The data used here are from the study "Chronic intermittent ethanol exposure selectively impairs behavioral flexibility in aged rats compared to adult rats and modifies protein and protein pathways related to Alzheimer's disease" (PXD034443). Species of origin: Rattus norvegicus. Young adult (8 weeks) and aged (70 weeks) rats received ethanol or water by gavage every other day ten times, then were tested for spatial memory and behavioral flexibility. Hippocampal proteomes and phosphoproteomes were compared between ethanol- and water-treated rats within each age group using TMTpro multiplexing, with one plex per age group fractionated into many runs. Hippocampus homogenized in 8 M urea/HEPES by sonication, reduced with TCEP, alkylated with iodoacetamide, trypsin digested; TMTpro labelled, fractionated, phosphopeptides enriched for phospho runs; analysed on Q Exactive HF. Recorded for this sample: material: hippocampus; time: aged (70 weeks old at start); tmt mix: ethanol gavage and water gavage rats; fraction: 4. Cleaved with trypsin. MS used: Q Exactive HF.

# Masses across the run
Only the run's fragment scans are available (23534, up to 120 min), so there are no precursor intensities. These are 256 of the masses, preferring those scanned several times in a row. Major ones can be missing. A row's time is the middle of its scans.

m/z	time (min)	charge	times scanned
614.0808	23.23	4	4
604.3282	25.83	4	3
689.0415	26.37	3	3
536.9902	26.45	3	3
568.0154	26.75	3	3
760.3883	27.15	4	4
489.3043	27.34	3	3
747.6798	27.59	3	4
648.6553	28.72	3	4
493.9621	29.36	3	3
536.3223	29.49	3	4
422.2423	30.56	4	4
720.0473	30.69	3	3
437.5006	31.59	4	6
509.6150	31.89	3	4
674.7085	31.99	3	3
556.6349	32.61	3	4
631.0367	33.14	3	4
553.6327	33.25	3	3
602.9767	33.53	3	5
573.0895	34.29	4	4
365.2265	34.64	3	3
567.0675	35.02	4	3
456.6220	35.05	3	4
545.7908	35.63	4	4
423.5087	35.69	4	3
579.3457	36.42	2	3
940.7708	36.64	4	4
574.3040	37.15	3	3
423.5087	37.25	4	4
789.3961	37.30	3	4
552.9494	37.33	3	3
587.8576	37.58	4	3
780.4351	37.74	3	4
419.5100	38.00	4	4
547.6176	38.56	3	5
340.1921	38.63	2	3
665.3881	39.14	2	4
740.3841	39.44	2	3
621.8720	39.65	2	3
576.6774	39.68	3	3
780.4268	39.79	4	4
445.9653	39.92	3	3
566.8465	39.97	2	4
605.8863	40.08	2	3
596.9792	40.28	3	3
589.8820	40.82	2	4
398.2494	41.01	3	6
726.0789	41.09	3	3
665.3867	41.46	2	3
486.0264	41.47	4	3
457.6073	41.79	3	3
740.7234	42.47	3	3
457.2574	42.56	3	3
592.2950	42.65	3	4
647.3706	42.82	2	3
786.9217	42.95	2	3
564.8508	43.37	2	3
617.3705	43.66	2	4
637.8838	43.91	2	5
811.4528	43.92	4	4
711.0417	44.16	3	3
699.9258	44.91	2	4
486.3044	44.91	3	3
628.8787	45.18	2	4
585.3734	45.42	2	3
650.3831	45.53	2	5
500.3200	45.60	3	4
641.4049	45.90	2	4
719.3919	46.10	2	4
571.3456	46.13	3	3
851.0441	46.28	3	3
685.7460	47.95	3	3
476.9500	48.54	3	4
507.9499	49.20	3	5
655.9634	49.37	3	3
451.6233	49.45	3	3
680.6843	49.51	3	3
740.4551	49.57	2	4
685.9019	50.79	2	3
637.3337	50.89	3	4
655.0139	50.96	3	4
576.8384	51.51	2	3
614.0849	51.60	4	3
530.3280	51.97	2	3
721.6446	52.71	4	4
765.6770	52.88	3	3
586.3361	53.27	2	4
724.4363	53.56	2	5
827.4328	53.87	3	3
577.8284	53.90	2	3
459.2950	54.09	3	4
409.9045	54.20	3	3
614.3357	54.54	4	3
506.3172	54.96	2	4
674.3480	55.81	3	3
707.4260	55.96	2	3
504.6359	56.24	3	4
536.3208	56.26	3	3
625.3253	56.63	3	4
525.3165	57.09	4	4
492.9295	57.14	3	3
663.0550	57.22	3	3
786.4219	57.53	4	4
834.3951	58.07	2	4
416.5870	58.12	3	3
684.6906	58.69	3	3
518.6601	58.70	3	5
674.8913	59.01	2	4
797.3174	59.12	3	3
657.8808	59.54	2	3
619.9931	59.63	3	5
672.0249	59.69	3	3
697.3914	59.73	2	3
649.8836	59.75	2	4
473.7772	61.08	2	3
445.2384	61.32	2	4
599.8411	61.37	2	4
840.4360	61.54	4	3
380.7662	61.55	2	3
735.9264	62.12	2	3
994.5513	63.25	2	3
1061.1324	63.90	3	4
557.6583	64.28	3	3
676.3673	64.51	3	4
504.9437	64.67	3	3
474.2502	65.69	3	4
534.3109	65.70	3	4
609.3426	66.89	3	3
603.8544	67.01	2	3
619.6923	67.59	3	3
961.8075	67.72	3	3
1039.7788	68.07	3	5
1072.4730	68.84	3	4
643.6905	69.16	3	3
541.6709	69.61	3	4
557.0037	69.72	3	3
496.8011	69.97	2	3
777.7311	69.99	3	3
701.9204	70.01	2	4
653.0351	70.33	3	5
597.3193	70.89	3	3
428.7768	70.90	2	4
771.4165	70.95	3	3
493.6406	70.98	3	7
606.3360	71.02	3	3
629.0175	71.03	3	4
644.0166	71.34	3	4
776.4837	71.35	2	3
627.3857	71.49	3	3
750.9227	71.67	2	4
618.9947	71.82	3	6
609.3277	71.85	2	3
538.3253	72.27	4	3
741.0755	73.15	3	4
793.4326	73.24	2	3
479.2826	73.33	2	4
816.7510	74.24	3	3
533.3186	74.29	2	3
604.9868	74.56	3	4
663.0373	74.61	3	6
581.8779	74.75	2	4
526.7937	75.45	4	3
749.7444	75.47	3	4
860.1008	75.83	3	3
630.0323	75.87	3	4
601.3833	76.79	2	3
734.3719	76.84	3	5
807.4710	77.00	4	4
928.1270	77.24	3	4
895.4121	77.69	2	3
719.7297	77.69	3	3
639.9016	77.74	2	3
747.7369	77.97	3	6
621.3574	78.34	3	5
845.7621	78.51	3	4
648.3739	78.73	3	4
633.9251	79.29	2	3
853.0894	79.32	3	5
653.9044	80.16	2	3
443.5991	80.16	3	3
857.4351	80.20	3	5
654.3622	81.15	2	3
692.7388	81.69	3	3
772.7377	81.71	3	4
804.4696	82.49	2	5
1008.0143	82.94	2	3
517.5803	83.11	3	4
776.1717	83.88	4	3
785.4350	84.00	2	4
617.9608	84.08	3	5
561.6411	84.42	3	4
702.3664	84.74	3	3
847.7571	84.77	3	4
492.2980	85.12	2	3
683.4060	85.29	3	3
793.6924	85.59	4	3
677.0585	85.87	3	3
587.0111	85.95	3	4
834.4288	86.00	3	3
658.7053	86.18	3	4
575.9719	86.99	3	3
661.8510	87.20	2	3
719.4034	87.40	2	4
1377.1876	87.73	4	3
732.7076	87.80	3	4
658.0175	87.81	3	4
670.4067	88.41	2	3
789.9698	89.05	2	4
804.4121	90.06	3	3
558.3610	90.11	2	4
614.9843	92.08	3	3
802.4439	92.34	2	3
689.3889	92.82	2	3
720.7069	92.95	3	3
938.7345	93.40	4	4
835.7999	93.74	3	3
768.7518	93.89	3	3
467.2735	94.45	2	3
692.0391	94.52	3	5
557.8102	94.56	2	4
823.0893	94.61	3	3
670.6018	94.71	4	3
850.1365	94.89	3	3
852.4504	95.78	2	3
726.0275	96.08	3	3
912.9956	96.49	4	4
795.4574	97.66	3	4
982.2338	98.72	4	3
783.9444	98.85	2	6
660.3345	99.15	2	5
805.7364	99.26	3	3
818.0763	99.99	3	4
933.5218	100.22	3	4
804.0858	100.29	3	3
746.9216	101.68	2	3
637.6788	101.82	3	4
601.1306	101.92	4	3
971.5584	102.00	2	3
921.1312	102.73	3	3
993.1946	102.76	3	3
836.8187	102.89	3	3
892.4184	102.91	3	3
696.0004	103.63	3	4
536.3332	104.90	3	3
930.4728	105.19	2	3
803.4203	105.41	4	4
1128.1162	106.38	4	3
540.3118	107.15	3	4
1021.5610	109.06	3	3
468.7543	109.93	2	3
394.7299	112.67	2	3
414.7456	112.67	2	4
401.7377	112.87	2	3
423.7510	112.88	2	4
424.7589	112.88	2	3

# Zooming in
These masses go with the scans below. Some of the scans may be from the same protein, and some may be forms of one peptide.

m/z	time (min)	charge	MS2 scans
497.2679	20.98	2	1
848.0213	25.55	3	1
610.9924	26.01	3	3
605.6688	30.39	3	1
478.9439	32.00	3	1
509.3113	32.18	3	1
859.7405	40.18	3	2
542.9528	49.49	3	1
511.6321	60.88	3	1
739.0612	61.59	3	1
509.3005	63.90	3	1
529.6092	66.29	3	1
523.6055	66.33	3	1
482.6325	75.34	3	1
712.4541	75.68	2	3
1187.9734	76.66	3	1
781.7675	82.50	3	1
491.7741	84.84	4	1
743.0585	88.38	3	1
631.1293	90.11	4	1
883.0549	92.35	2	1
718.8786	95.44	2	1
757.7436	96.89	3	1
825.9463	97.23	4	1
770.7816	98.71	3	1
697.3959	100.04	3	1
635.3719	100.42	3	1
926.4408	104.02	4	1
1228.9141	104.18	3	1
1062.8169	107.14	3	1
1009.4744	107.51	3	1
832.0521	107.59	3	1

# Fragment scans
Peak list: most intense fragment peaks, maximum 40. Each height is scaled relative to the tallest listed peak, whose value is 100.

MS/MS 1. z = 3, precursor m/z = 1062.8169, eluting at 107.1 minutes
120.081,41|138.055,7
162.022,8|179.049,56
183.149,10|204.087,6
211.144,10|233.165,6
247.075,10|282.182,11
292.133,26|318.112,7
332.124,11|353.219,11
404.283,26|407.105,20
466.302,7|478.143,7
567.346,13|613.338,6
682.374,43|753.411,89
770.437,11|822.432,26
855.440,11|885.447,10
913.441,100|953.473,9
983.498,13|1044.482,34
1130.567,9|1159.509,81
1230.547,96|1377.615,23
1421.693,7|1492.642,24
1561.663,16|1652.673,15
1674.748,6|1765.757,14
Fragment matches: imm F = 120.08, y_1 = 179.05, int. LP-CO = 183.15, int. LP = 211.14, int. MD = 247.08, int. PLA = 282.18, y_2 = 292.13, int. MDA = 318.11, int. PLAA = 353.22, b_1 = 404.28, int. C[+57.0215]MD = 407.11, int. PLAAL = 466.30, int. DAC[+57.0215]M = 478.14, b_2 = 567.35, int. PLAALM[+15.9949] = 613.34, b_3 = 682.37, b_4 = 753.41, a_5 = 885.45, b_5 = 913.44, b_6 = 1044.48, b_7 = 1159.51, b_8 = 1230.55, b_9 = 1377.62, y_12 = 1421.69, b_10 = 1492.64, b_11 = 1652.67, b_12 = 1765.76
Peptide candidates:
  [+304.2071]-VYDAC[+57.0215]MDAFDC[+57.0215]LPLAALM[+15.9949]NQQFLC[+57.0215], good, 90%
  [+304.2071]-VYDAC[+57.0215]MDAFDC[+57.0215]LP[+15.9949]LAALMNQQFLC[+57.0215], speculative, 5%
The fragments leave the site open.

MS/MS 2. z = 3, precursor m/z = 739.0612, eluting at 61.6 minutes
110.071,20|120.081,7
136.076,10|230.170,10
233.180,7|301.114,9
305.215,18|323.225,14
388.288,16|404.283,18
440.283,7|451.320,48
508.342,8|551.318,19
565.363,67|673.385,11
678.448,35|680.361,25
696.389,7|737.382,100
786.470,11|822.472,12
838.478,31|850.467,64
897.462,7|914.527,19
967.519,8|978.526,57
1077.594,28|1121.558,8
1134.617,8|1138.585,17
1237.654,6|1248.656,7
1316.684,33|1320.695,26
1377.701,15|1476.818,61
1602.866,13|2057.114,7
Fragment matches: int. GNE = 301.11, tag ion = 305.22, b_1 = 404.28, y_1 = 451.32, b_2 = 551.32, y_2 = 565.36, b_4-CH4SO = 673.39, y_3 = 678.45, b_3 = 680.36, b_4 = 737.38, b_5-CH4SO = 786.47, a_5 = 822.47, y_4 = 838.48, b_5 = 850.47, b_6-CH4SO = 914.53, y_5 = 967.52, b_6 = 978.53, b_7 = 1077.59, y_7-NH3 = 1121.56, b_8 = 1134.62, y_7 = 1138.59, y_8 = 1237.65, b_9 = 1248.66, b_10 = 1377.70
Peptide candidates:
  [+304.2071]-VM[+15.9949]EGLQVGNEC[+57.0215]LNK[+304.2071], firm, 99%

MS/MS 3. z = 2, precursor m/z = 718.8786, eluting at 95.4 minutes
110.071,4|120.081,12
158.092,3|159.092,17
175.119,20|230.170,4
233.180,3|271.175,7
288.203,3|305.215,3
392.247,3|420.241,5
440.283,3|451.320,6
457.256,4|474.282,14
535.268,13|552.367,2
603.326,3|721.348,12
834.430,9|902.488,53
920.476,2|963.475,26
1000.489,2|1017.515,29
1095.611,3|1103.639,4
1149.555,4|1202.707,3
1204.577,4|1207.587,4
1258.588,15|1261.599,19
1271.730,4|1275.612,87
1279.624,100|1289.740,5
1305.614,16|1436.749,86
Fragment matches: y_1-NH3 = 158.09, imm W = 159.09, y_1 = 175.12, y_2-NH3 = 271.18, y_2 = 288.20, tag ion = 305.22, a_1 = 392.25, b_1 = 420.24, y_3-NH3 = 457.26, y_3 = 474.28, b_2 = 535.27, y_4 = 603.33, b_3 = 721.35, b_4 = 834.43, y_6 = 902.49, b_5 = 963.48, y_7-NH3 = 1000.49, y_7 = 1017.52, b_6 = 1149.56, prec = 1436.75
Peptide candidates:
  [+304.2071]-DDWLEWLR, firm, 99%

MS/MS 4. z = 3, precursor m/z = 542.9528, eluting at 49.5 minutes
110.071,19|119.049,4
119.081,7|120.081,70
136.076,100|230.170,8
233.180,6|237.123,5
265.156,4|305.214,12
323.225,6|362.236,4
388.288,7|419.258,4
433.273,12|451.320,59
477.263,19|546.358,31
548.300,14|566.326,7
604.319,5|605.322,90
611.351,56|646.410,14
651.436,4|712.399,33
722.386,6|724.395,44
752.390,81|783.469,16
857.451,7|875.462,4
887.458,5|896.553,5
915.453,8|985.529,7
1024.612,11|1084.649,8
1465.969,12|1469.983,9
Fragment matches: imm F = 120.08, imm Y = 136.08, tag ion = 305.21, b_1 = 362.24, y_1 = 451.32, b_2 = 477.26, b_3 = 548.30, b_4 = 605.32, y_2 = 611.35, y_3 = 712.40, a_5 = 724.40, b_5 = 752.39, y_4-H2O = 857.45, y_4 = 875.46, a_6 = 887.46, b_6 = 915.45
Peptide candidates:
  [+304.2071]-GDAGFYTC[+57.0215]K[+304.2071], firm, 99%

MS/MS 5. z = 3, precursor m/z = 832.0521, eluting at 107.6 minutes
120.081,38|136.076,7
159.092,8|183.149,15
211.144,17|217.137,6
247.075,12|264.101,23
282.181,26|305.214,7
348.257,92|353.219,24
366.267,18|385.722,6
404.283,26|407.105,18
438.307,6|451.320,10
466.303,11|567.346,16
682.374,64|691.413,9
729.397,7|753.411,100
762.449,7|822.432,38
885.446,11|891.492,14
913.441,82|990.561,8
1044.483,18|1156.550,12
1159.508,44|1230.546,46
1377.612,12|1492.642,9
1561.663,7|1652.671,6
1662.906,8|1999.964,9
Compared with scan 1, this peptide measures about 692.29 Da lighter. Recurring here: that scan's b_4, b_5, b_6, b_7, b_8, b_9, b_10 and b_11. Moved by the same mass: scan 1's y_12 to 729.40 (y_7 here).
Fragment matches: imm F = 120.08, imm Y = 136.08, int. LP-CO = 183.15, int. LP = 211.14, y_2-NH3 = 247.08, y_2 = 264.10, int. PLA = 282.18, tag ion = 305.21, int. PLAA = 353.22, b_1 = 404.28, int. C[+57.0215]MD = 407.11, int. PLAAL = 466.30, b_2 = 567.35, b_3 = 682.37, y_7 = 729.40, b_4 = 753.41, a_5 = 885.45, b_5 = 913.44, b_6 = 1044.48, b_7 = 1159.51, b_8 = 1230.55, b_9 = 1377.61, b_10 = 1492.64, b_11 = 1652.67
Peptide candidates:
  [+304.2071]-VYDAC[+57.0215]MDAFDC[+57.0215]LPLAALMN, firm, 99%

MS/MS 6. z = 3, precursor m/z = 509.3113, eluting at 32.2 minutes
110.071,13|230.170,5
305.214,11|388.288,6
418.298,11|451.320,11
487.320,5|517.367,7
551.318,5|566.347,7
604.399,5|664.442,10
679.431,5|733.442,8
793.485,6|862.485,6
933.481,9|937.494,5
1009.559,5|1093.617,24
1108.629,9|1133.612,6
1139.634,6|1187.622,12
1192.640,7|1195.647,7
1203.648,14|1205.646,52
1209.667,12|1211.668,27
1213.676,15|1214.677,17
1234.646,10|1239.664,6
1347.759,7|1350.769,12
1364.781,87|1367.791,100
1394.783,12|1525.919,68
Fragment matches: tag ion = 305.21, b_1 = 418.30, y_1 = 451.32, b_2 = 517.37, b_3 = 604.40, y_3 = 664.44, b_4 = 733.44, y_4 = 793.49, b_5 = 862.49, y_6 = 1009.56, y_7 = 1108.63, prec = 1525.92
Peptide candidates:
  [+304.2071]-IVSEEGRK[+304.2071], good, 90%

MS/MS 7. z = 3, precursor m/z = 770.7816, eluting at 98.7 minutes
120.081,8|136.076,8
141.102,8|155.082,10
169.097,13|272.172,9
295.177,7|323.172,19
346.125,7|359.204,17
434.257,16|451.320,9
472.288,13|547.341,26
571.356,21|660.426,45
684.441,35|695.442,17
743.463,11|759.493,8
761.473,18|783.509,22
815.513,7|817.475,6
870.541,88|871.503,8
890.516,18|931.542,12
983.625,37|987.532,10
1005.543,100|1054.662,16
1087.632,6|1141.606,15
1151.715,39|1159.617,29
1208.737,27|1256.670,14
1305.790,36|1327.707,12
Fragment matches: int. PA-CO = 141.10, int. PG = 155.08, int. PA = 169.10, y_2 = 272.17, int. PGPA = 323.17, int. TED = 346.13, y_3 = 359.20, b_1 = 434.26, y_4 = 472.29, b_2 = 547.34, y_5 = 571.36, b_3 = 660.43, y_6 = 684.44, b_4-H2O = 743.46, b_4 = 761.47, y_7 = 783.51, y_8 = 870.54, b_5 = 890.52, y_9 = 983.63, b_6-H2O = 987.53, b_6 = 1005.54, y_10 = 1054.66, b_8-H2O = 1141.61, y_11 = 1151.72, b_8 = 1159.62, y_12 = 1208.74, b_9 = 1256.67, y_13 = 1305.79, b_10 = 1327.71
Peptide candidates:
  [+304.2071]-ELLTEDPGPAISVLVLSPR, firm, 99%
Another precursor seems to contribute: [+304.2071]-EILVGDVGVTITDPFK[+304.2071], charge 3, m/z 771.12; its peaks: y_1 = 451.32, y_3 = 695.44, b_4 = 759.49, b_6 = 931.54, b_8 = 1087.63

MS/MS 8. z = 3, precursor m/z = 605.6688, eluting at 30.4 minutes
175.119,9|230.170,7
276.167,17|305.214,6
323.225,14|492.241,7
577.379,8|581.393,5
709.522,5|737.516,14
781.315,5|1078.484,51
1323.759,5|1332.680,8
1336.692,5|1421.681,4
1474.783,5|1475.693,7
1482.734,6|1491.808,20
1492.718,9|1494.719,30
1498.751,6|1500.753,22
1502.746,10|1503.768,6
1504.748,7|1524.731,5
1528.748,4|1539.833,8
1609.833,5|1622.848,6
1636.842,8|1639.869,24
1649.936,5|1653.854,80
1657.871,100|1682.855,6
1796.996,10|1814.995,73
Fragment matches: y_1 = 175.12, y_2 = 276.17, tag ion = 305.21, y_4 = 492.24, a_1 = 709.52, b_1 = 737.52, y_6 = 781.32, y_9 = 1078.48, b_6 = 1323.76, b_8 = 1539.83, prec = 1815.00
Peptide candidates:
  [+304.2071]-K[+304.2071]PTVC[+57.0215]ESETR, firm, 99%

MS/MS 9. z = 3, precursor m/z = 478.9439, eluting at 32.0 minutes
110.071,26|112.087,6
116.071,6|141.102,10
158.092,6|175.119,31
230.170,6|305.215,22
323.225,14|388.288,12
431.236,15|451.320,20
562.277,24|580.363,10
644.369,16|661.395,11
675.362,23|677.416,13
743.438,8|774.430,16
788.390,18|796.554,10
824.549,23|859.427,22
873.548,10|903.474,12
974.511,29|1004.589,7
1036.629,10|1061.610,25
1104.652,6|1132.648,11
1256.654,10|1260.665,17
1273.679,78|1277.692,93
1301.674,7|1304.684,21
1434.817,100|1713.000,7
Fragment matches: imm R-NH3 = 112.09, y_1-NH3 = 158.09, y_1 = 175.12, tag ion = 305.22, y_4 = 431.24, y_5 = 562.28, b_3-NH3 = 644.37, b_3 = 661.40, y_6 = 675.36, b_4-NH3 = 743.44, y_7 = 774.43, b_5 = 873.55, y_8 = 903.47, y_9 = 974.51, b_6 = 1004.59, b_7 = 1061.61, a_8 = 1104.65, b_8 = 1132.65, prec = 1434.82
Peptide candidates:
  [+304.2071]-RAEVLMGAQR, firm, 99%

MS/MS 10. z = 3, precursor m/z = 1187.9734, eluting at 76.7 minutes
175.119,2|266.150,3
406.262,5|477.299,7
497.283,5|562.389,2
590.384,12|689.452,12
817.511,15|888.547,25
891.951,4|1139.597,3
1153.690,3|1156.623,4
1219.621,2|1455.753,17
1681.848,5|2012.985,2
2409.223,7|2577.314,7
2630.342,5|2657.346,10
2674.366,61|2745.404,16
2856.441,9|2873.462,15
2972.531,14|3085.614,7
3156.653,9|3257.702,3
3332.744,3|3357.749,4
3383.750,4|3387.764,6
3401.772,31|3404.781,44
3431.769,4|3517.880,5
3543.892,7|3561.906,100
Fragment matches: y_1 = 175.12, int. APP = 266.15, b_1 = 406.26, b_2 = 477.30, y_5 = 497.28, a_3 = 562.39, b_3 = 590.38, b_4 = 689.45, b_5 = 817.51, b_6 = 888.55, y_17^2 = 891.95, y_11-NH3 = 1139.60, b_9 = 1153.69, y_11 = 1156.62, y_14 = 1455.75, y_16 = 1681.85, y_19 = 2012.99, y_23 = 2409.22, y_25 = 2577.31, y_26-NH3 = 2657.35, y_26 = 2674.37, y_27 = 2745.40, y_28-NH3 = 2856.44, y_28 = 2873.46, y_29 = 2972.53, y_30 = 3085.61, y_31 = 3156.65, prec = 3561.91
Peptide candidates:
  [+304.2071]-TALVQAPPAPVTVTETPEPAMPSGVYRPPGAR, good, 90%

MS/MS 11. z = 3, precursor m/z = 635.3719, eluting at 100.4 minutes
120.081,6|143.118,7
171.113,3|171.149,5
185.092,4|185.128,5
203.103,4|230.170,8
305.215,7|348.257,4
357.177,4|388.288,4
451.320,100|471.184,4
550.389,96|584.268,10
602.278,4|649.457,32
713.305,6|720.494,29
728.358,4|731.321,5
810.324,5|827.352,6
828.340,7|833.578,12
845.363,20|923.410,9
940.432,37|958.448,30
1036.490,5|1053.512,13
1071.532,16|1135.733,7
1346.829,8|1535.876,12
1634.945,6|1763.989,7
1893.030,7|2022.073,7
Fragment matches: int. AV-CO = 143.12, int. AV = 171.11, int. LA = 185.13, a_2 = 203.10, tag ion = 305.22, int. NLE = 357.18, y_1 = 451.32, b_5-H2O = 471.18, y_2 = 550.39, b_6-H2O = 584.27, b_6 = 602.28, y_3 = 649.46, b_7-H2O = 713.31, y_4 = 720.49, b_7 = 731.32, b_8-H2O = 827.35, b_8-NH3 = 828.34, y_5 = 833.58, b_8 = 845.36, b_9-H2O = 940.43, b_9 = 958.45, b_10-H2O = 1053.51, b_10 = 1071.53
Peptide candidates:
  ETSGNLENLLLAVVK[+304.2071], firm, 99%

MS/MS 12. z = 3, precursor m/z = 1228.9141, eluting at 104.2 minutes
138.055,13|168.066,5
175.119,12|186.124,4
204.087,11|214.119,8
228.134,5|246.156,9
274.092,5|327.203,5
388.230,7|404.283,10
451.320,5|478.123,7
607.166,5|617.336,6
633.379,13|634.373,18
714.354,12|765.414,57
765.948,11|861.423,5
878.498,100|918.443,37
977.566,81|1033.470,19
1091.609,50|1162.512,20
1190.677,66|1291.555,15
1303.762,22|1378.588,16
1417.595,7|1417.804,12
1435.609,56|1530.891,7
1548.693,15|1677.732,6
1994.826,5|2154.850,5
Fragment matches: y_1 = 175.12, int. VN-CO = 186.12, int. VN = 214.12, int. LN = 228.13, y_2 = 246.16, int. LVN = 327.20, y_4 = 388.23, b_1 = 404.28, int. C[+57.0215]SDD = 478.12, y_7 = 617.34, b_3 = 634.37, y_8 = 714.35, b_4 = 765.41, y_9 = 861.42, b_5 = 878.50, y_10 = 918.44, b_6 = 977.57, y_11 = 1033.47, b_7 = 1091.61, y_12 = 1162.51, b_8 = 1190.68, y_13 = 1291.56, b_9 = 1303.76, y_14 = 1378.59, y_15-H2O = 1417.60, b_10 = 1417.80, y_15 = 1435.61, b_11 = 1530.89, y_16 = 1548.69, y_17 = 1677.73, y_20 = 1994.83, y_21 = 2154.85
Peptide candidates:
  [+304.2071]-VTEMLVNVLNIC[+57.0215]SDDELGSEEDGFD[-18.0106]GATAAAR, good, 85%

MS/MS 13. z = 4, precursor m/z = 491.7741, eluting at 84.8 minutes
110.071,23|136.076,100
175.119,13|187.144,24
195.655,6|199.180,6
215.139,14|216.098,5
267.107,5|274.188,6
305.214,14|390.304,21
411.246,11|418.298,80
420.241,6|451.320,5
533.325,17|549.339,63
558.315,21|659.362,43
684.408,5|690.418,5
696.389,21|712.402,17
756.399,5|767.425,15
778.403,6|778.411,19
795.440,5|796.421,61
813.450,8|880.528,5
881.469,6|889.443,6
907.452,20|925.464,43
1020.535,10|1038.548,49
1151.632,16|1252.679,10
Fragment matches: imm H = 110.07, imm Y = 136.08, y_1 = 175.12, int. TI-CO = 187.14, int. TI = 215.14, int. EH = 267.11, y_2 = 274.19, tag ion = 305.21, a_1 = 390.30, y_3 = 411.25, b_1 = 418.30, b_2 = 549.34, y_4 = 558.32, y_5 = 659.36, a_3 = 684.41, b_3 = 712.40, y_6-H2O = 778.41, b_4-H2O = 795.44, y_6 = 796.42, b_4 = 813.45, y_7-H2O = 907.45, y_7 = 925.46, y_8-H2O = 1020.54, y_8 = 1038.55, y_9 = 1151.63, y_10 = 1252.68
Peptide candidates:
  [+304.2071]-IMYTILEHTFHVR, firm, 99%

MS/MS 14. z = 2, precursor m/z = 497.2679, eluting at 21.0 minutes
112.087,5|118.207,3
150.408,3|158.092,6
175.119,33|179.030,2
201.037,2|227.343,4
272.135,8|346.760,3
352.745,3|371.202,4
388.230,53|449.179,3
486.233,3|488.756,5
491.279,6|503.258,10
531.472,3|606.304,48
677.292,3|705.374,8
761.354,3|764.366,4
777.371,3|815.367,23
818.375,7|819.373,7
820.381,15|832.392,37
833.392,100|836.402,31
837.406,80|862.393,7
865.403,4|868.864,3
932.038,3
Fragment matches: no ion series assigned
Peptide candidates: no peptide assigned

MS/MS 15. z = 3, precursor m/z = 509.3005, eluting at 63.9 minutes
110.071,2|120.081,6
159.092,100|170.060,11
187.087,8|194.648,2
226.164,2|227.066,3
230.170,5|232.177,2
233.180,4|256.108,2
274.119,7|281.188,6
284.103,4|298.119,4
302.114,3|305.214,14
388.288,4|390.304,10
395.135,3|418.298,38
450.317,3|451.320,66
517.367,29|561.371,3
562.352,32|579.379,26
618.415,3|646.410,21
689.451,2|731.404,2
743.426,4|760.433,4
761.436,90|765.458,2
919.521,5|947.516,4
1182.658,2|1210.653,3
Fragment matches: imm W = 159.09, y_1^2 = 226.16, int. DW-CO = 274.12, int. DW = 302.11, tag ion = 305.21, a_1 = 390.30, b_1 = 418.30, y_1 = 451.32, b_2 = 517.37, y_2-H2O = 561.37, y_2-NH3 = 562.35, y_2 = 579.38, a_3 = 618.42, b_3 = 646.41, b_4-H2O = 743.43, b_4 = 761.44, y_3 = 765.46, a_5 = 919.52, b_5 = 947.52
Peptide candidates:
  [+304.2071]-IVEDWQK[+304.2071], firm, 99%

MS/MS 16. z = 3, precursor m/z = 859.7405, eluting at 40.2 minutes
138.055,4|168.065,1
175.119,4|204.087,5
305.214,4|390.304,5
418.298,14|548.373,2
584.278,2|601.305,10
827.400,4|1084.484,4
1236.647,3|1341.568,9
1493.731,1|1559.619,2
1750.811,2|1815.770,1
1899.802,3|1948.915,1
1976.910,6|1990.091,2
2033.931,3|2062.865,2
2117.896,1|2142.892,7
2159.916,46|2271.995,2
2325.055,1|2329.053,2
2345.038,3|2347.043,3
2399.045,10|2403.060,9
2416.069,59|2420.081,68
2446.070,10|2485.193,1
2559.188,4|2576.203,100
Fragment matches: y_1 = 175.12, tag ion = 305.21, a_1 = 390.30, b_1 = 418.30, y_6-NH3 = 584.28, y_6 = 601.31, y_8 = 827.40, y_10 = 1084.48, b_8 = 1236.65, y_12 = 1341.57, b_10 = 1493.73, b_12 = 1750.81, y_17 = 1899.80, a_14 = 1948.92, b_14 = 1976.91, b_15 = 2033.93, y_18 = 2062.87, y_19-NH3 = 2142.89, y_19 = 2159.92
Peptide candidates:
  [+304.2071]-LPYGGQC[+57.0215]RPC[+57.0215]PC[+57.0215]PEGPGSQR, good, 90%

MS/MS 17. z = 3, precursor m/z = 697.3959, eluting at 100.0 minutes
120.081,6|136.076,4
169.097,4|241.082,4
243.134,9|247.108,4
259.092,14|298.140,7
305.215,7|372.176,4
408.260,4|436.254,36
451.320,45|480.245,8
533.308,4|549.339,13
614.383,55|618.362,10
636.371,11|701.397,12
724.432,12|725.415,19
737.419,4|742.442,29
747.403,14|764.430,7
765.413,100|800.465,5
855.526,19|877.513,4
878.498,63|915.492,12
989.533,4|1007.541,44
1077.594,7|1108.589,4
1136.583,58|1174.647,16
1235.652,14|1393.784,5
Fragment matches: imm Y = 136.08, int. EE-H2O = 241.08, int. EL = 243.13, int. EE = 259.09, tag ion = 305.22, int. ELE = 372.18, a_1 = 408.26, b_1 = 436.25, y_1 = 451.32, b_2 = 549.34, y_2 = 614.38, b_3-H2O = 618.36, b_3 = 636.37, y_3-H2O = 724.43, y_3-NH3 = 725.42, a_4 = 737.42, y_3 = 742.44, b_4-H2O = 747.40, b_4 = 765.41, y_4 = 855.53, b_5 = 878.50, b_6-H2O = 989.53, b_6 = 1007.54, a_7 = 1108.59, b_7 = 1136.58, b_8 = 1235.65
Peptide candidates:
  [+304.2071]-MLSELEEVIQYK[+304.2071], firm, 99%

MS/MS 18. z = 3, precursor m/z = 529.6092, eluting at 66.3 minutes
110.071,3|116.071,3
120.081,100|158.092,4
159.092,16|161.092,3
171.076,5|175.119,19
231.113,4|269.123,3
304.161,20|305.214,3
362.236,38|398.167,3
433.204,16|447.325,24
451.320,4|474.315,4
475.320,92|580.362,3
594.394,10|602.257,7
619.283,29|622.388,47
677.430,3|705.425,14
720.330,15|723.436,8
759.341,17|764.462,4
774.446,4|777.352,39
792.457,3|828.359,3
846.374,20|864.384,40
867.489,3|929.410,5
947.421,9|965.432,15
Fragment matches: imm F = 120.08, y_1-NH3 = 158.09, imm W = 159.09, y_1 = 175.12, y_2 = 304.16, tag ion = 305.21, b_1 = 362.24, y_3 = 433.20, a_2 = 447.33, b_2 = 475.32, a_3 = 594.39, y_4-NH3 = 602.26, y_4 = 619.28, b_3 = 622.39, b_4-H2O = 705.43, y_5 = 720.33, b_4 = 723.44, y_6-H2O = 759.34, y_6 = 777.35, b_5-H2O = 792.46, y_7-H2O = 846.37, y_7 = 864.38, b_6 = 867.49, y_8-H2O = 947.42, y_8 = 965.43
Peptide candidates:
  [+304.2071]-GIFTSGTWEER, firm, 99%

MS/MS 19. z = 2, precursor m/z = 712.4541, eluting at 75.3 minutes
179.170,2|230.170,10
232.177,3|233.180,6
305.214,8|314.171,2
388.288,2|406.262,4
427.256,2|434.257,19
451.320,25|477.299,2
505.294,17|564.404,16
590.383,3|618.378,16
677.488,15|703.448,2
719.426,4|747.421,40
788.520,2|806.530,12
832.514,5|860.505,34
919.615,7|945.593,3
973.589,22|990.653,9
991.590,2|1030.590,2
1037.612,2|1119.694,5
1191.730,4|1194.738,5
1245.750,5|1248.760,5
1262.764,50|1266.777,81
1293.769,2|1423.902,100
Fragment matches: tag ion = 305.21, int. ALE = 314.17, a_1 = 406.26, int. ALEL = 427.26, b_1 = 434.26, y_1 = 451.32, a_2 = 477.30, b_2 = 505.29, y_2 = 564.40, a_3 = 590.38, b_3 = 618.38, y_3 = 677.49, prec-H2O^2 = 703.45, a_4 = 719.43, b_4 = 747.42, y_4-H2O = 788.52, y_4 = 806.53, a_5 = 832.51, b_5 = 860.51, y_5 = 919.62, a_6 = 945.59, b_6 = 973.59, y_6 = 990.65, prec = 1423.90
Peptide candidates:
  [+304.2071]-EALELLK[+304.2071], tentative, 45%
  [+304.2071]-EALELIK[+304.2071], tentative, 45%
I/L variants: identical fragment masses.

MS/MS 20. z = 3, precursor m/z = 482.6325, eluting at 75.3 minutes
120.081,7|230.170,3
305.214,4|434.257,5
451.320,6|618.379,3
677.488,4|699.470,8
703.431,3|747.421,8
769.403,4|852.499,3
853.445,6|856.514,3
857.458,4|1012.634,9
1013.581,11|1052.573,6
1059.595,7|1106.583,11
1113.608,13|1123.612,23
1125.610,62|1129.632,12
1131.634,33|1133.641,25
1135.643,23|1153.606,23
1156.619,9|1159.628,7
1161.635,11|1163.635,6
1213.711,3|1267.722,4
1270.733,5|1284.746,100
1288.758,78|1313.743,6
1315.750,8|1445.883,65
Fragment matches: tag ion = 305.21, b_1 = 434.26, y_1 = 451.32, b_3 = 618.38, y_3 = 677.49, b_4 = 769.40, y_6 = 1012.63, prec = 1445.88
Peptide candidates:
  [+304.2071]-EALELLK[+304.2071] + a sodium ion in place of a proton (+21.982 Da) (site open), speculative, 30%

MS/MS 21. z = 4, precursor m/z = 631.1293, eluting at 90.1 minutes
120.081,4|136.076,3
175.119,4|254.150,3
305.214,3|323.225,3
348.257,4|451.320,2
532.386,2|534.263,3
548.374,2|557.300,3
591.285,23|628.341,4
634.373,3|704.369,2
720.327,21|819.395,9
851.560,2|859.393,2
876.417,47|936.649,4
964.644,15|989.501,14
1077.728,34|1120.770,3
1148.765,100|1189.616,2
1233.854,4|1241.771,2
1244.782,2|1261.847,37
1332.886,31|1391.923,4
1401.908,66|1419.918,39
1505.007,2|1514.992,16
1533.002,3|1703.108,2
Fragment matches: y_1 = 175.12, tag ion = 305.21, y_5 = 534.26, y_6 = 591.29, y_7 = 720.33, y_8 = 819.40, b_3 = 851.56, y_9-NH3 = 859.39, y_9 = 876.42, a_4 = 936.65, b_4 = 964.64, y_10 = 989.50, b_5 = 1077.73, a_6 = 1120.77, b_6 = 1148.77, y_12 = 1189.62, a_7 = 1233.85, b_7 = 1261.85, b_8 = 1332.89, a_9 = 1391.92, b_9-H2O = 1401.91, b_9 = 1419.92, a_10 = 1505.01, b_10-H2O = 1514.99, b_10 = 1533.00, b_12 = 1703.11
Peptide candidates:
  [+304.2071]-K[+304.2071]GGILAIASLIGVEGGNSTR, firm, 99%

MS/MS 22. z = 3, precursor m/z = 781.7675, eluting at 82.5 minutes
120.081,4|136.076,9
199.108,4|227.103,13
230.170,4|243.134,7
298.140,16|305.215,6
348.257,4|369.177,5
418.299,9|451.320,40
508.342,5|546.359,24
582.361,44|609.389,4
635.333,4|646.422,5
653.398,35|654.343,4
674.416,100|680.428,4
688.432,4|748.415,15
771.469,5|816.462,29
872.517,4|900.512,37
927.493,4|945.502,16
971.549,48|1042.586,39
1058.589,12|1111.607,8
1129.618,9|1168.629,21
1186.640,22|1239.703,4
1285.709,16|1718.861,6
Fragment matches: imm Y = 136.08, int. PE-CO = 199.11, int. PE = 227.10, int. LE = 243.13, int. PEA = 298.14, tag ion = 305.22, int. PEAA = 369.18, b_1 = 418.30, y_1 = 451.32, b_2 = 546.36, y_2 = 582.36, a_3 = 646.42, y_3 = 653.40, b_3 = 674.42, b_4 = 771.47, y_4 = 816.46, a_5 = 872.52, b_5 = 900.51, y_5-H2O = 927.49, y_5 = 945.50, b_6 = 971.55, b_7 = 1042.59, y_6 = 1058.59, b_8-H2O = 1111.61, b_8 = 1129.62, b_9-H2O = 1168.63, b_9 = 1186.64, b_10 = 1285.71
Peptide candidates:
  [+304.2071]-LQQPEAASGVLEYAMK[+304.2071], firm, 99%

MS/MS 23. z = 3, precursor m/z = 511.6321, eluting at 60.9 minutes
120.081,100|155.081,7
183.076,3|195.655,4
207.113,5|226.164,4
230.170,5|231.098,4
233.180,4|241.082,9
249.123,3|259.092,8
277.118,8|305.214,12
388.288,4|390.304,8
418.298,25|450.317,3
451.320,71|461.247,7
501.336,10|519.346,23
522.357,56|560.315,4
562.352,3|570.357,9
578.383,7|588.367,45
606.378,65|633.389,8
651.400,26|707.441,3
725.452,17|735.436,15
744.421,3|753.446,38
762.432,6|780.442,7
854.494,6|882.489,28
Fragment matches: imm F = 120.08, y_1^2 = 226.16, int. EE-CO = 231.10, int. EE-H2O = 241.08, int. FE-CO = 249.12, int. EE = 259.09, int. FE = 277.12, tag ion = 305.21, a_1 = 390.30, b_1 = 418.30, y_1 = 451.32, b_2-H2O = 501.34, b_2 = 519.35, y_2 = 522.36, a_3 = 578.38, b_3-H2O = 588.37, b_3 = 606.38, y_3-H2O = 633.39, y_3 = 651.40, a_4 = 725.45, b_4-H2O = 735.44, b_4 = 753.45, y_4-H2O = 762.43, y_4 = 780.44, a_5 = 854.49, b_5 = 882.49
Peptide candidates:
  [+304.2071]-ITSFEEAK[+304.2071], firm, 99%

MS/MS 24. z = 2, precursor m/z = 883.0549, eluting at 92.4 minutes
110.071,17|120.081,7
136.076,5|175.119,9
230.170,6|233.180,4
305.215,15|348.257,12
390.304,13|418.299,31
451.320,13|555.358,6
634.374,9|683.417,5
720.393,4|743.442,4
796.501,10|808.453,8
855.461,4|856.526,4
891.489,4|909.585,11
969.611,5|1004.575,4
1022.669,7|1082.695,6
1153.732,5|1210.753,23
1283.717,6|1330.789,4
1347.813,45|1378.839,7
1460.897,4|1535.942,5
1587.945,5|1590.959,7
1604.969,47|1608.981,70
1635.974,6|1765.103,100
Fragment matches: imm H = 110.07, y_1 = 175.12, tag ion = 305.22, a_1 = 390.30, b_1 = 418.30, b_2 = 555.36, b_4 = 683.42, y_6 = 743.44, b_5 = 796.50, y_7 = 856.53, b_6 = 909.59, y_8 = 969.61, b_7 = 1022.67, y_9 = 1082.70, y_10 = 1153.73, y_11 = 1210.75, y_12-NH3 = 1330.79, y_12 = 1347.81, b_10 = 1378.84, prec = 1765.10
Peptide candidates:
  [+304.2071]-IHGALLILNELVR, firm, 99%

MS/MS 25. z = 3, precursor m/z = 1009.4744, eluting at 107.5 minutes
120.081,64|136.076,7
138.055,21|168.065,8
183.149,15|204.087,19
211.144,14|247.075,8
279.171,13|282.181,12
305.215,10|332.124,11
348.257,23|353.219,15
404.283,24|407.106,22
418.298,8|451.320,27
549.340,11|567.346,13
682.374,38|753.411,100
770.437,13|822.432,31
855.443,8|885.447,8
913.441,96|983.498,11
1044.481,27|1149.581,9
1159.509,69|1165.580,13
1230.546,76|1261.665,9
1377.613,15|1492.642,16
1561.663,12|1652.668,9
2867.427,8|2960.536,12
Compared with scan 1, the neutral mass is about 160.03 Da lighter. Recurring here: scan 1's b_4, b_5, b_6, b_7, b_8, b_9, b_10 and b_11. Shifted by that mass: that scan's y_12 to 1261.67 (y_11 here).
Fragment matches: imm F = 120.08, imm Y = 136.08, int. LP-CO = 183.15, int. LP = 211.14, int. MD = 247.08, y_2 = 279.17, int. PLA = 282.18, tag ion = 305.22, int. PLAA = 353.22, b_1 = 404.28, int. C[+57.0215]MD = 407.11, b_2-H2O = 549.34, b_2 = 567.35, b_3 = 682.37, b_4 = 753.41, a_5 = 885.45, b_5 = 913.44, b_6 = 1044.48, b_7 = 1159.51, b_8 = 1230.55, y_11 = 1261.67, b_9 = 1377.61, b_10 = 1492.64, b_11 = 1652.67
Peptide candidates:
  [+304.2071]-VYDAC[+57.0215]MDAFDC[+57.0215]LPLAALM[+15.9949]NQQFL, good, 90%
  [+304.2071]-VYDAC[+57.0215]MDAFDC[+57.0215]LP[+15.9949]LAALMNQQFL, speculative, 10%
The fragments leave the site open.

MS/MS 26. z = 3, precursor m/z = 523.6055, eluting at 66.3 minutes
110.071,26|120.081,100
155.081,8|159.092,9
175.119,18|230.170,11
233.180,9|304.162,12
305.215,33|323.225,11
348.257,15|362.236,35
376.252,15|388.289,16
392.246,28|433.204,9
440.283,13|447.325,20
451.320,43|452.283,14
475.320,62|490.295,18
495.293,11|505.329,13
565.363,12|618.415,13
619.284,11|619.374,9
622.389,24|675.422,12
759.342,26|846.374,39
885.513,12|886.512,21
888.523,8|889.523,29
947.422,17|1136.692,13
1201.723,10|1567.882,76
Compared with scan 18, this peptide measures about 18.01 Da lighter. The peaks in common include scan 18's b_1, b_2, b_3, y_1, y_2, y_3 and y_4. Shifted by that mass: that scan's y_6 to 759.34, y_7 to 846.37, y_8 to 947.42.
Fragment matches: imm F = 120.08, imm W = 159.09, y_1 = 175.12, y_2 = 304.16, tag ion = 305.22, b_1 = 362.24, y_3 = 433.20, a_2 = 447.33, b_2 = 475.32, y_4 = 619.28, b_3 = 622.39, y_6 = 759.34, y_7 = 846.37, y_8 = 947.42
Peptide candidates:
  [+304.2071]-GIFTSGT[-18.0106]WEER, fair, 80%
  [+304.2071]-GIFTS[-18.0106]GTWEER, speculative, 5%
The fragments leave the site open.

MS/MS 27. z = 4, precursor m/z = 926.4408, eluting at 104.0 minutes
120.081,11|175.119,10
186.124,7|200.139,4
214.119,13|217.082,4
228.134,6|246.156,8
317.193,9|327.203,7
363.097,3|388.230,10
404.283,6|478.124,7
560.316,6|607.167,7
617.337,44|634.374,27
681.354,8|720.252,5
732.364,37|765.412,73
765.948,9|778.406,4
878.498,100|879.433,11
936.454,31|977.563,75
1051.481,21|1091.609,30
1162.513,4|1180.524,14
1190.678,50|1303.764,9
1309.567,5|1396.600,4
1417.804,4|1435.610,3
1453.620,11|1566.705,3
Against scan 12, this peptide measures about 18.01 Da heavier. Shared peaks include scan 12's b_7, b_8, b_9, b_10, y_1, y_2, y_4 and y_7. Moved by the same mass: that scan's y_8 to 732.36, y_9 to 879.43, y_10 to 936.45, y_11 to 1051.48, y_12 to 1180.52.
Fragment matches: imm F = 120.08, y_1 = 175.12, int. VN-CO = 186.12, int. LN-CO = 200.14, int. VN = 214.12, int. SE = 217.08, int. LN = 228.13, y_2 = 246.16, y_3 = 317.19, int. LVN = 327.20, int. C[+57.0215]SD = 363.10, y_4 = 388.23, b_1 = 404.28, int. C[+57.0215]SDD = 478.12, y_6 = 560.32, y_7 = 617.34, b_3 = 634.37, y_8 = 732.36, b_4 = 765.41, b_5 = 878.50, y_9 = 879.43, y_10 = 936.45, b_6 = 977.56, y_11 = 1051.48, b_7 = 1091.61, y_12-H2O = 1162.51, y_12 = 1180.52, b_8 = 1190.68, b_9 = 1303.76, y_13 = 1309.57, y_14 = 1396.60, b_10 = 1417.80, y_15-H2O = 1435.61, y_15 = 1453.62, y_16 = 1566.71
Peptide candidates:
  [+304.2071]-VTEMLVNVLNIC[+57.0215]SDDELGSEEDGFDGATAAAR, firm, 99%

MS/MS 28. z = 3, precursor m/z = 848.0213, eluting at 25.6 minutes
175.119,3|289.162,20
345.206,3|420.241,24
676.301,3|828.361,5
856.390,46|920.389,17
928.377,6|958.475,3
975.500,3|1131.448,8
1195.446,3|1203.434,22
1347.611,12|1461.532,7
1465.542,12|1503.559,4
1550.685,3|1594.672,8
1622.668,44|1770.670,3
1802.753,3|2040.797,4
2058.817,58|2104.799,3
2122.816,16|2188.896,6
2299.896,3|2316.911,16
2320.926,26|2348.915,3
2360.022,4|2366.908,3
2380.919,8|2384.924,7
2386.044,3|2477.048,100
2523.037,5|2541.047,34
Fragment matches: y_1 = 175.12, y_3 = 289.16, b_1 = 420.24, y_7 = 676.30, y_9-CH4SO = 856.39, y_9 = 920.39, b_6-NH3 = 958.48, b_6 = 975.50, y_11-CH4SO = 1131.45, y_11 = 1195.45, b_9 = 1347.61, y_14-CH4SO = 1503.56, a_11 = 1594.67, b_11 = 1622.67, b_13-CH4SO = 1802.75, y_19-CH4SO = 2058.82, y_19-H2O = 2104.80, y_19 = 2122.82
Peptide candidates:
  [+304.2071]-DPAAC[+57.0215]RPC[+57.0215]DC[+57.0215]DPM[+15.9949]GSQDGGR, good, 90%

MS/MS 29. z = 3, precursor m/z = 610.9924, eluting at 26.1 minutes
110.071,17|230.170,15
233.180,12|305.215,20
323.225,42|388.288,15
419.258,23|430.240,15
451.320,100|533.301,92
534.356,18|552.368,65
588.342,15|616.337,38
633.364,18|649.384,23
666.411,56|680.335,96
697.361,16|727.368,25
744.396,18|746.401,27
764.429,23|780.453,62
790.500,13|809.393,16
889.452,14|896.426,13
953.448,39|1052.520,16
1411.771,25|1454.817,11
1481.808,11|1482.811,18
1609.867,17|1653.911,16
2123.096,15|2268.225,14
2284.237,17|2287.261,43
Fragment matches: tag ion = 305.22, b_1 = 419.26, y_1 = 451.32, b_2 = 533.30, y_2-H2O = 534.36, y_2 = 552.37, b_3-CH4SO = 616.34, y_3-NH3 = 649.38, y_3 = 666.41, b_3 = 680.34, b_4-CH4SO = 744.40, y_4 = 780.45
Peptide candidates:
  [+304.2071]-NNM[+15.9949]QSGVNNTK[+304.2071], firm, 99%

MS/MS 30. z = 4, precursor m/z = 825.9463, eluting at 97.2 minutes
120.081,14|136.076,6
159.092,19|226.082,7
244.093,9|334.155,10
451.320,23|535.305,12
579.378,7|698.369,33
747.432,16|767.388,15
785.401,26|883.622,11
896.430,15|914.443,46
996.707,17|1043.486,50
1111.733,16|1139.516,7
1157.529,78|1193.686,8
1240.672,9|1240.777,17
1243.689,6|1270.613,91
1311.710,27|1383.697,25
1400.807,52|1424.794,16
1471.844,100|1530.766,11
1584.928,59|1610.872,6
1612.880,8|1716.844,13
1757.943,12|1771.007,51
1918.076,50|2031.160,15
Fragment matches: imm F = 120.08, imm Y = 136.08, imm W = 159.09, int. EN-H2O = 226.08, int. EN = 244.09, int. FW = 334.16, y_1 = 451.32, b_2 = 535.31, b_3 = 698.37, b_4-H2O = 767.39, b_4 = 785.40, y_2 = 883.62, b_5-H2O = 896.43, b_5 = 914.44, y_3 = 996.71, b_6 = 1043.49, y_4 = 1111.73, b_7-H2O = 1139.52, b_7 = 1157.53, y_5 = 1240.78, b_8 = 1270.61, b_9 = 1383.70, y_6 = 1400.81, y_7 = 1471.84, b_10 = 1530.77, y_8 = 1584.93, b_11 = 1716.84, y_9 = 1771.01, y_10 = 1918.08, y_11 = 2031.16
Peptide candidates:
  [+304.2071]-TEYSEENLLFWLAC[+57.0215]EDLK[+304.2071]K[+304.2071], firm, 99%

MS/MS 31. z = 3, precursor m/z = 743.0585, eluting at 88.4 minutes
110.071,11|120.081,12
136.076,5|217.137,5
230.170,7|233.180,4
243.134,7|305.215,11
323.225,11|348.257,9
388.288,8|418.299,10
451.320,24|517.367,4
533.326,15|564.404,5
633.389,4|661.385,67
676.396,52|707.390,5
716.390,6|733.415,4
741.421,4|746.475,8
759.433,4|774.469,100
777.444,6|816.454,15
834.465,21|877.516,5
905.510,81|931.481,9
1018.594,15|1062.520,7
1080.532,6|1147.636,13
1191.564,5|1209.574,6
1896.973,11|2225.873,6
Fragment matches: int. IE = 243.13, tag ion = 305.22, b_1 = 418.30, y_1 = 451.32, b_2 = 533.33, a_3 = 633.39, b_3 = 661.39, y_3 = 676.40, a_4 = 746.48, y_4-H2O = 759.43, b_4 = 774.47, y_4 = 777.44, y_5-H2O = 816.45, y_5 = 834.47, a_5 = 877.52, b_5 = 905.51, y_6-H2O = 931.48, b_6 = 1018.59, y_7-H2O = 1062.52, y_7 = 1080.53, b_7 = 1147.64, y_8-H2O = 1191.56, y_8 = 1209.57
Peptide candidates:
  [+304.2071]-IDQLMIEMDGTE[-18.0106]NK[+304.2071], tentative, 60%
  [+304.2071]-IDQLMIEMDGT[-18.0106]ENK[+304.2071], speculative, 30%
The fragments leave the site open.

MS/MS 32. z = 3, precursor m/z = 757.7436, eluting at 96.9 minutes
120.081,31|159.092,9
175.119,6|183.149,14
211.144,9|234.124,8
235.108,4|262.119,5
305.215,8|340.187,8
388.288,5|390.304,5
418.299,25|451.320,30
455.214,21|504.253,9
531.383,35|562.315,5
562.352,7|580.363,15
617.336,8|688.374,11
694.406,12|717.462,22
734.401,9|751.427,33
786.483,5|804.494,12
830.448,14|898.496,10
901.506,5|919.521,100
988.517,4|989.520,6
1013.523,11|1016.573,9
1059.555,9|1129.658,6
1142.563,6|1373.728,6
Fragment matches: imm F = 120.08, imm W = 159.09, int. PL-CO = 183.15, int. PL = 211.14, tag ion = 305.22, int. PLE = 340.19, a_1 = 390.30, b_1 = 418.30, y_1 = 451.32, int. DPLE = 455.21, b_2 = 531.38, y_2-H2O = 562.35, y_2 = 580.36, y_3 = 694.41, b_3 = 717.46, y_4-NH3 = 734.40, y_4 = 751.43, b_4-H2O = 786.48, b_4 = 804.49, y_5 = 898.50, b_5-H2O = 901.51, b_5 = 919.52, y_6 = 1013.52, b_6 = 1016.57, b_7 = 1129.66, y_7 = 1142.56, b_9 = 1373.73
Peptide candidates:
  [+304.2071]-ILWSDPLEDFGNEK[+304.2071], firm, 99%

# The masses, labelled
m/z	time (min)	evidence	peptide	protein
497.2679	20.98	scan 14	unlabelled	-
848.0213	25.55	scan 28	[+304.2071]-DPAAC[+57.0215]RPC[+57.0215]DC[+57.0215]DPM[+15.9949]GSQDGGR	Lamb2
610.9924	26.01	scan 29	[+304.2071]-NNM[+15.9949]QSGVNNTK[+304.2071]	Ndufs4
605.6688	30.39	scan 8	[+304.2071]-K[+304.2071]PTVC[+57.0215]ESETR	Speg
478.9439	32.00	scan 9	[+304.2071]-RAEVLMGAQR	Lamb2
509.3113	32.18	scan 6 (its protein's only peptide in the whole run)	[+304.2071]-IVSEEGRK[+304.2071]	Kcnab1 (rests on one peptide)
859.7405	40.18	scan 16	[+304.2071]-LPYGGQC[+57.0215]RPC[+57.0215]PC[+57.0215]PEGPGSQR	Lamb2
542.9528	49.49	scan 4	[+304.2071]-GDAGFYTC[+57.0215]K[+304.2071]	Speg
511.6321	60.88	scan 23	[+304.2071]-ITSFEEAK[+304.2071]	Ppp3ca
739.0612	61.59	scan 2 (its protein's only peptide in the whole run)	[+304.2071]-VM[+15.9949]EGLQVGNEC[+57.0215]LNK[+304.2071]	Chmp6 (rests on one peptide)
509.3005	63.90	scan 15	[+304.2071]-IVEDWQK[+304.2071]	Mtor
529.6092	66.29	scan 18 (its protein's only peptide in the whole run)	[+304.2071]-GIFTSGTWEER	Rab3gap1 (rests on one peptide)
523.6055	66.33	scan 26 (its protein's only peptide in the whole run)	[+304.2071]-GIFTSGT[-18.0106]WEER (site uncertain)	Rab3gap1 (rests on one peptide)
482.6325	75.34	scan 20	[+304.2071]-EALELLK[+304.2071] and a sodium ion in place of a proton (+21.982 Da), position not fixed by the fragments (only a guess)	Eno1 (or a close relative), if the peptide is right
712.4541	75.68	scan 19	[+304.2071]-EALELLK[+304.2071] (I or L uncertain)	Eno1 (or a close relative)
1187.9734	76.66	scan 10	[+304.2071]-TALVQAPPAPVTVTETPEPAMPSGVYRPPGAR	Cdv3
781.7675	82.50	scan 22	[+304.2071]-LQQPEAASGVLEYAMK[+304.2071]	Mtor
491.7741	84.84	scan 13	[+304.2071]-IMYTILEHTFHVR	Gars1
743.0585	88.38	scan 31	[+304.2071]-IDQLMIEMDGTE[-18.0106]NK[+304.2071] (site uncertain)	Eno1
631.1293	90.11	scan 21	[+304.2071]-K[+304.2071]GGILAIASLIGVEGGNSTR	Mtor
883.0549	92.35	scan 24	[+304.2071]-IHGALLILNELVR	Mtor
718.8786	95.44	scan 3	[+304.2071]-DDWLEWLR	Mtor
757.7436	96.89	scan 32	[+304.2071]-ILWSDPLEDFGNEK[+304.2071]	Ppp3ca
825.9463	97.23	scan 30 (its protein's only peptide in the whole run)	[+304.2071]-TEYSEENLLFWLAC[+57.0215]EDLK[+304.2071]K[+304.2071]	Rgs17 (rests on one peptide)
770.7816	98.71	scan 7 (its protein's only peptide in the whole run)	[+304.2071]-ELLTEDPGPAISVLVLSPR	Cul9 (rests on one peptide)
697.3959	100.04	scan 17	[+304.2071]-MLSELEEVIQYK[+304.2071]	Mtor
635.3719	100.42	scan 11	ETSGNLENLLLAVVK[+304.2071]	Anxa5
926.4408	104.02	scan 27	[+304.2071]-VTEMLVNVLNIC[+57.0215]SDDELGSEEDGFDGATAAAR	Ppp3ca
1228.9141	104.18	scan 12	[+304.2071]-VTEMLVNVLNIC[+57.0215]SDDELGSEEDGFD[-18.0106]GATAAAR	Ppp3ca
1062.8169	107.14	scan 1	[+304.2071]-VYDAC[+57.0215]MDAFDC[+57.0215]LPLAALM[+15.9949]NQQFLC[+57.0215] (site uncertain)	Ppp3ca
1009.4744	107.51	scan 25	[+304.2071]-VYDAC[+57.0215]MDAFDC[+57.0215]LPLAALM[+15.9949]NQQFL (site uncertain)	Ppp3ca
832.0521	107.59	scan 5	[+304.2071]-VYDAC[+57.0215]MDAFDC[+57.0215]LPLAALMN	Ppp3ca

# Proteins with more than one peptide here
- Scans 1, 5, 12, 23, 25, 27 and 32: 6 peptides of Protein phosphatase 3 catalytic subunit alpha (Ppp3ca, P63329). These scans cover residues 174-197, 230-243, 361-392 and 467-474 of its 521 residues.
- Scans 3, 15, 17, 21, 22 and 24: 6 peptides of Serine/threonine-protein kinase mTOR (Mtor, P42346). These scans cover residues 84-103, 261-273, 1278-1285, 1423-1438, 1595-1606 and 1629-1635 of its 2549 residues.
- Scans 4 and 8: 2 peptides of Striated muscle-specific serine/threonine-protein kinase (Speg, Q63638). These scans cover residues 940-948 and 1693-1702 of its 3259 residues.
- Scans 9, 16 and 28: 3 peptides of Laminin subunit beta-2 (Lamb2, P15800). These scans cover residues 406-425, 921-940 and 1370-1379 of its 1801 residues.
- Scans 19 and 31: 2 peptides of Alpha-enolase (Eno1, P04764). These scans cover residues 90-103 and 222-228 of its 434 residues. 1 of the peptides could also come from a close relative. Scan 20 may belong here too.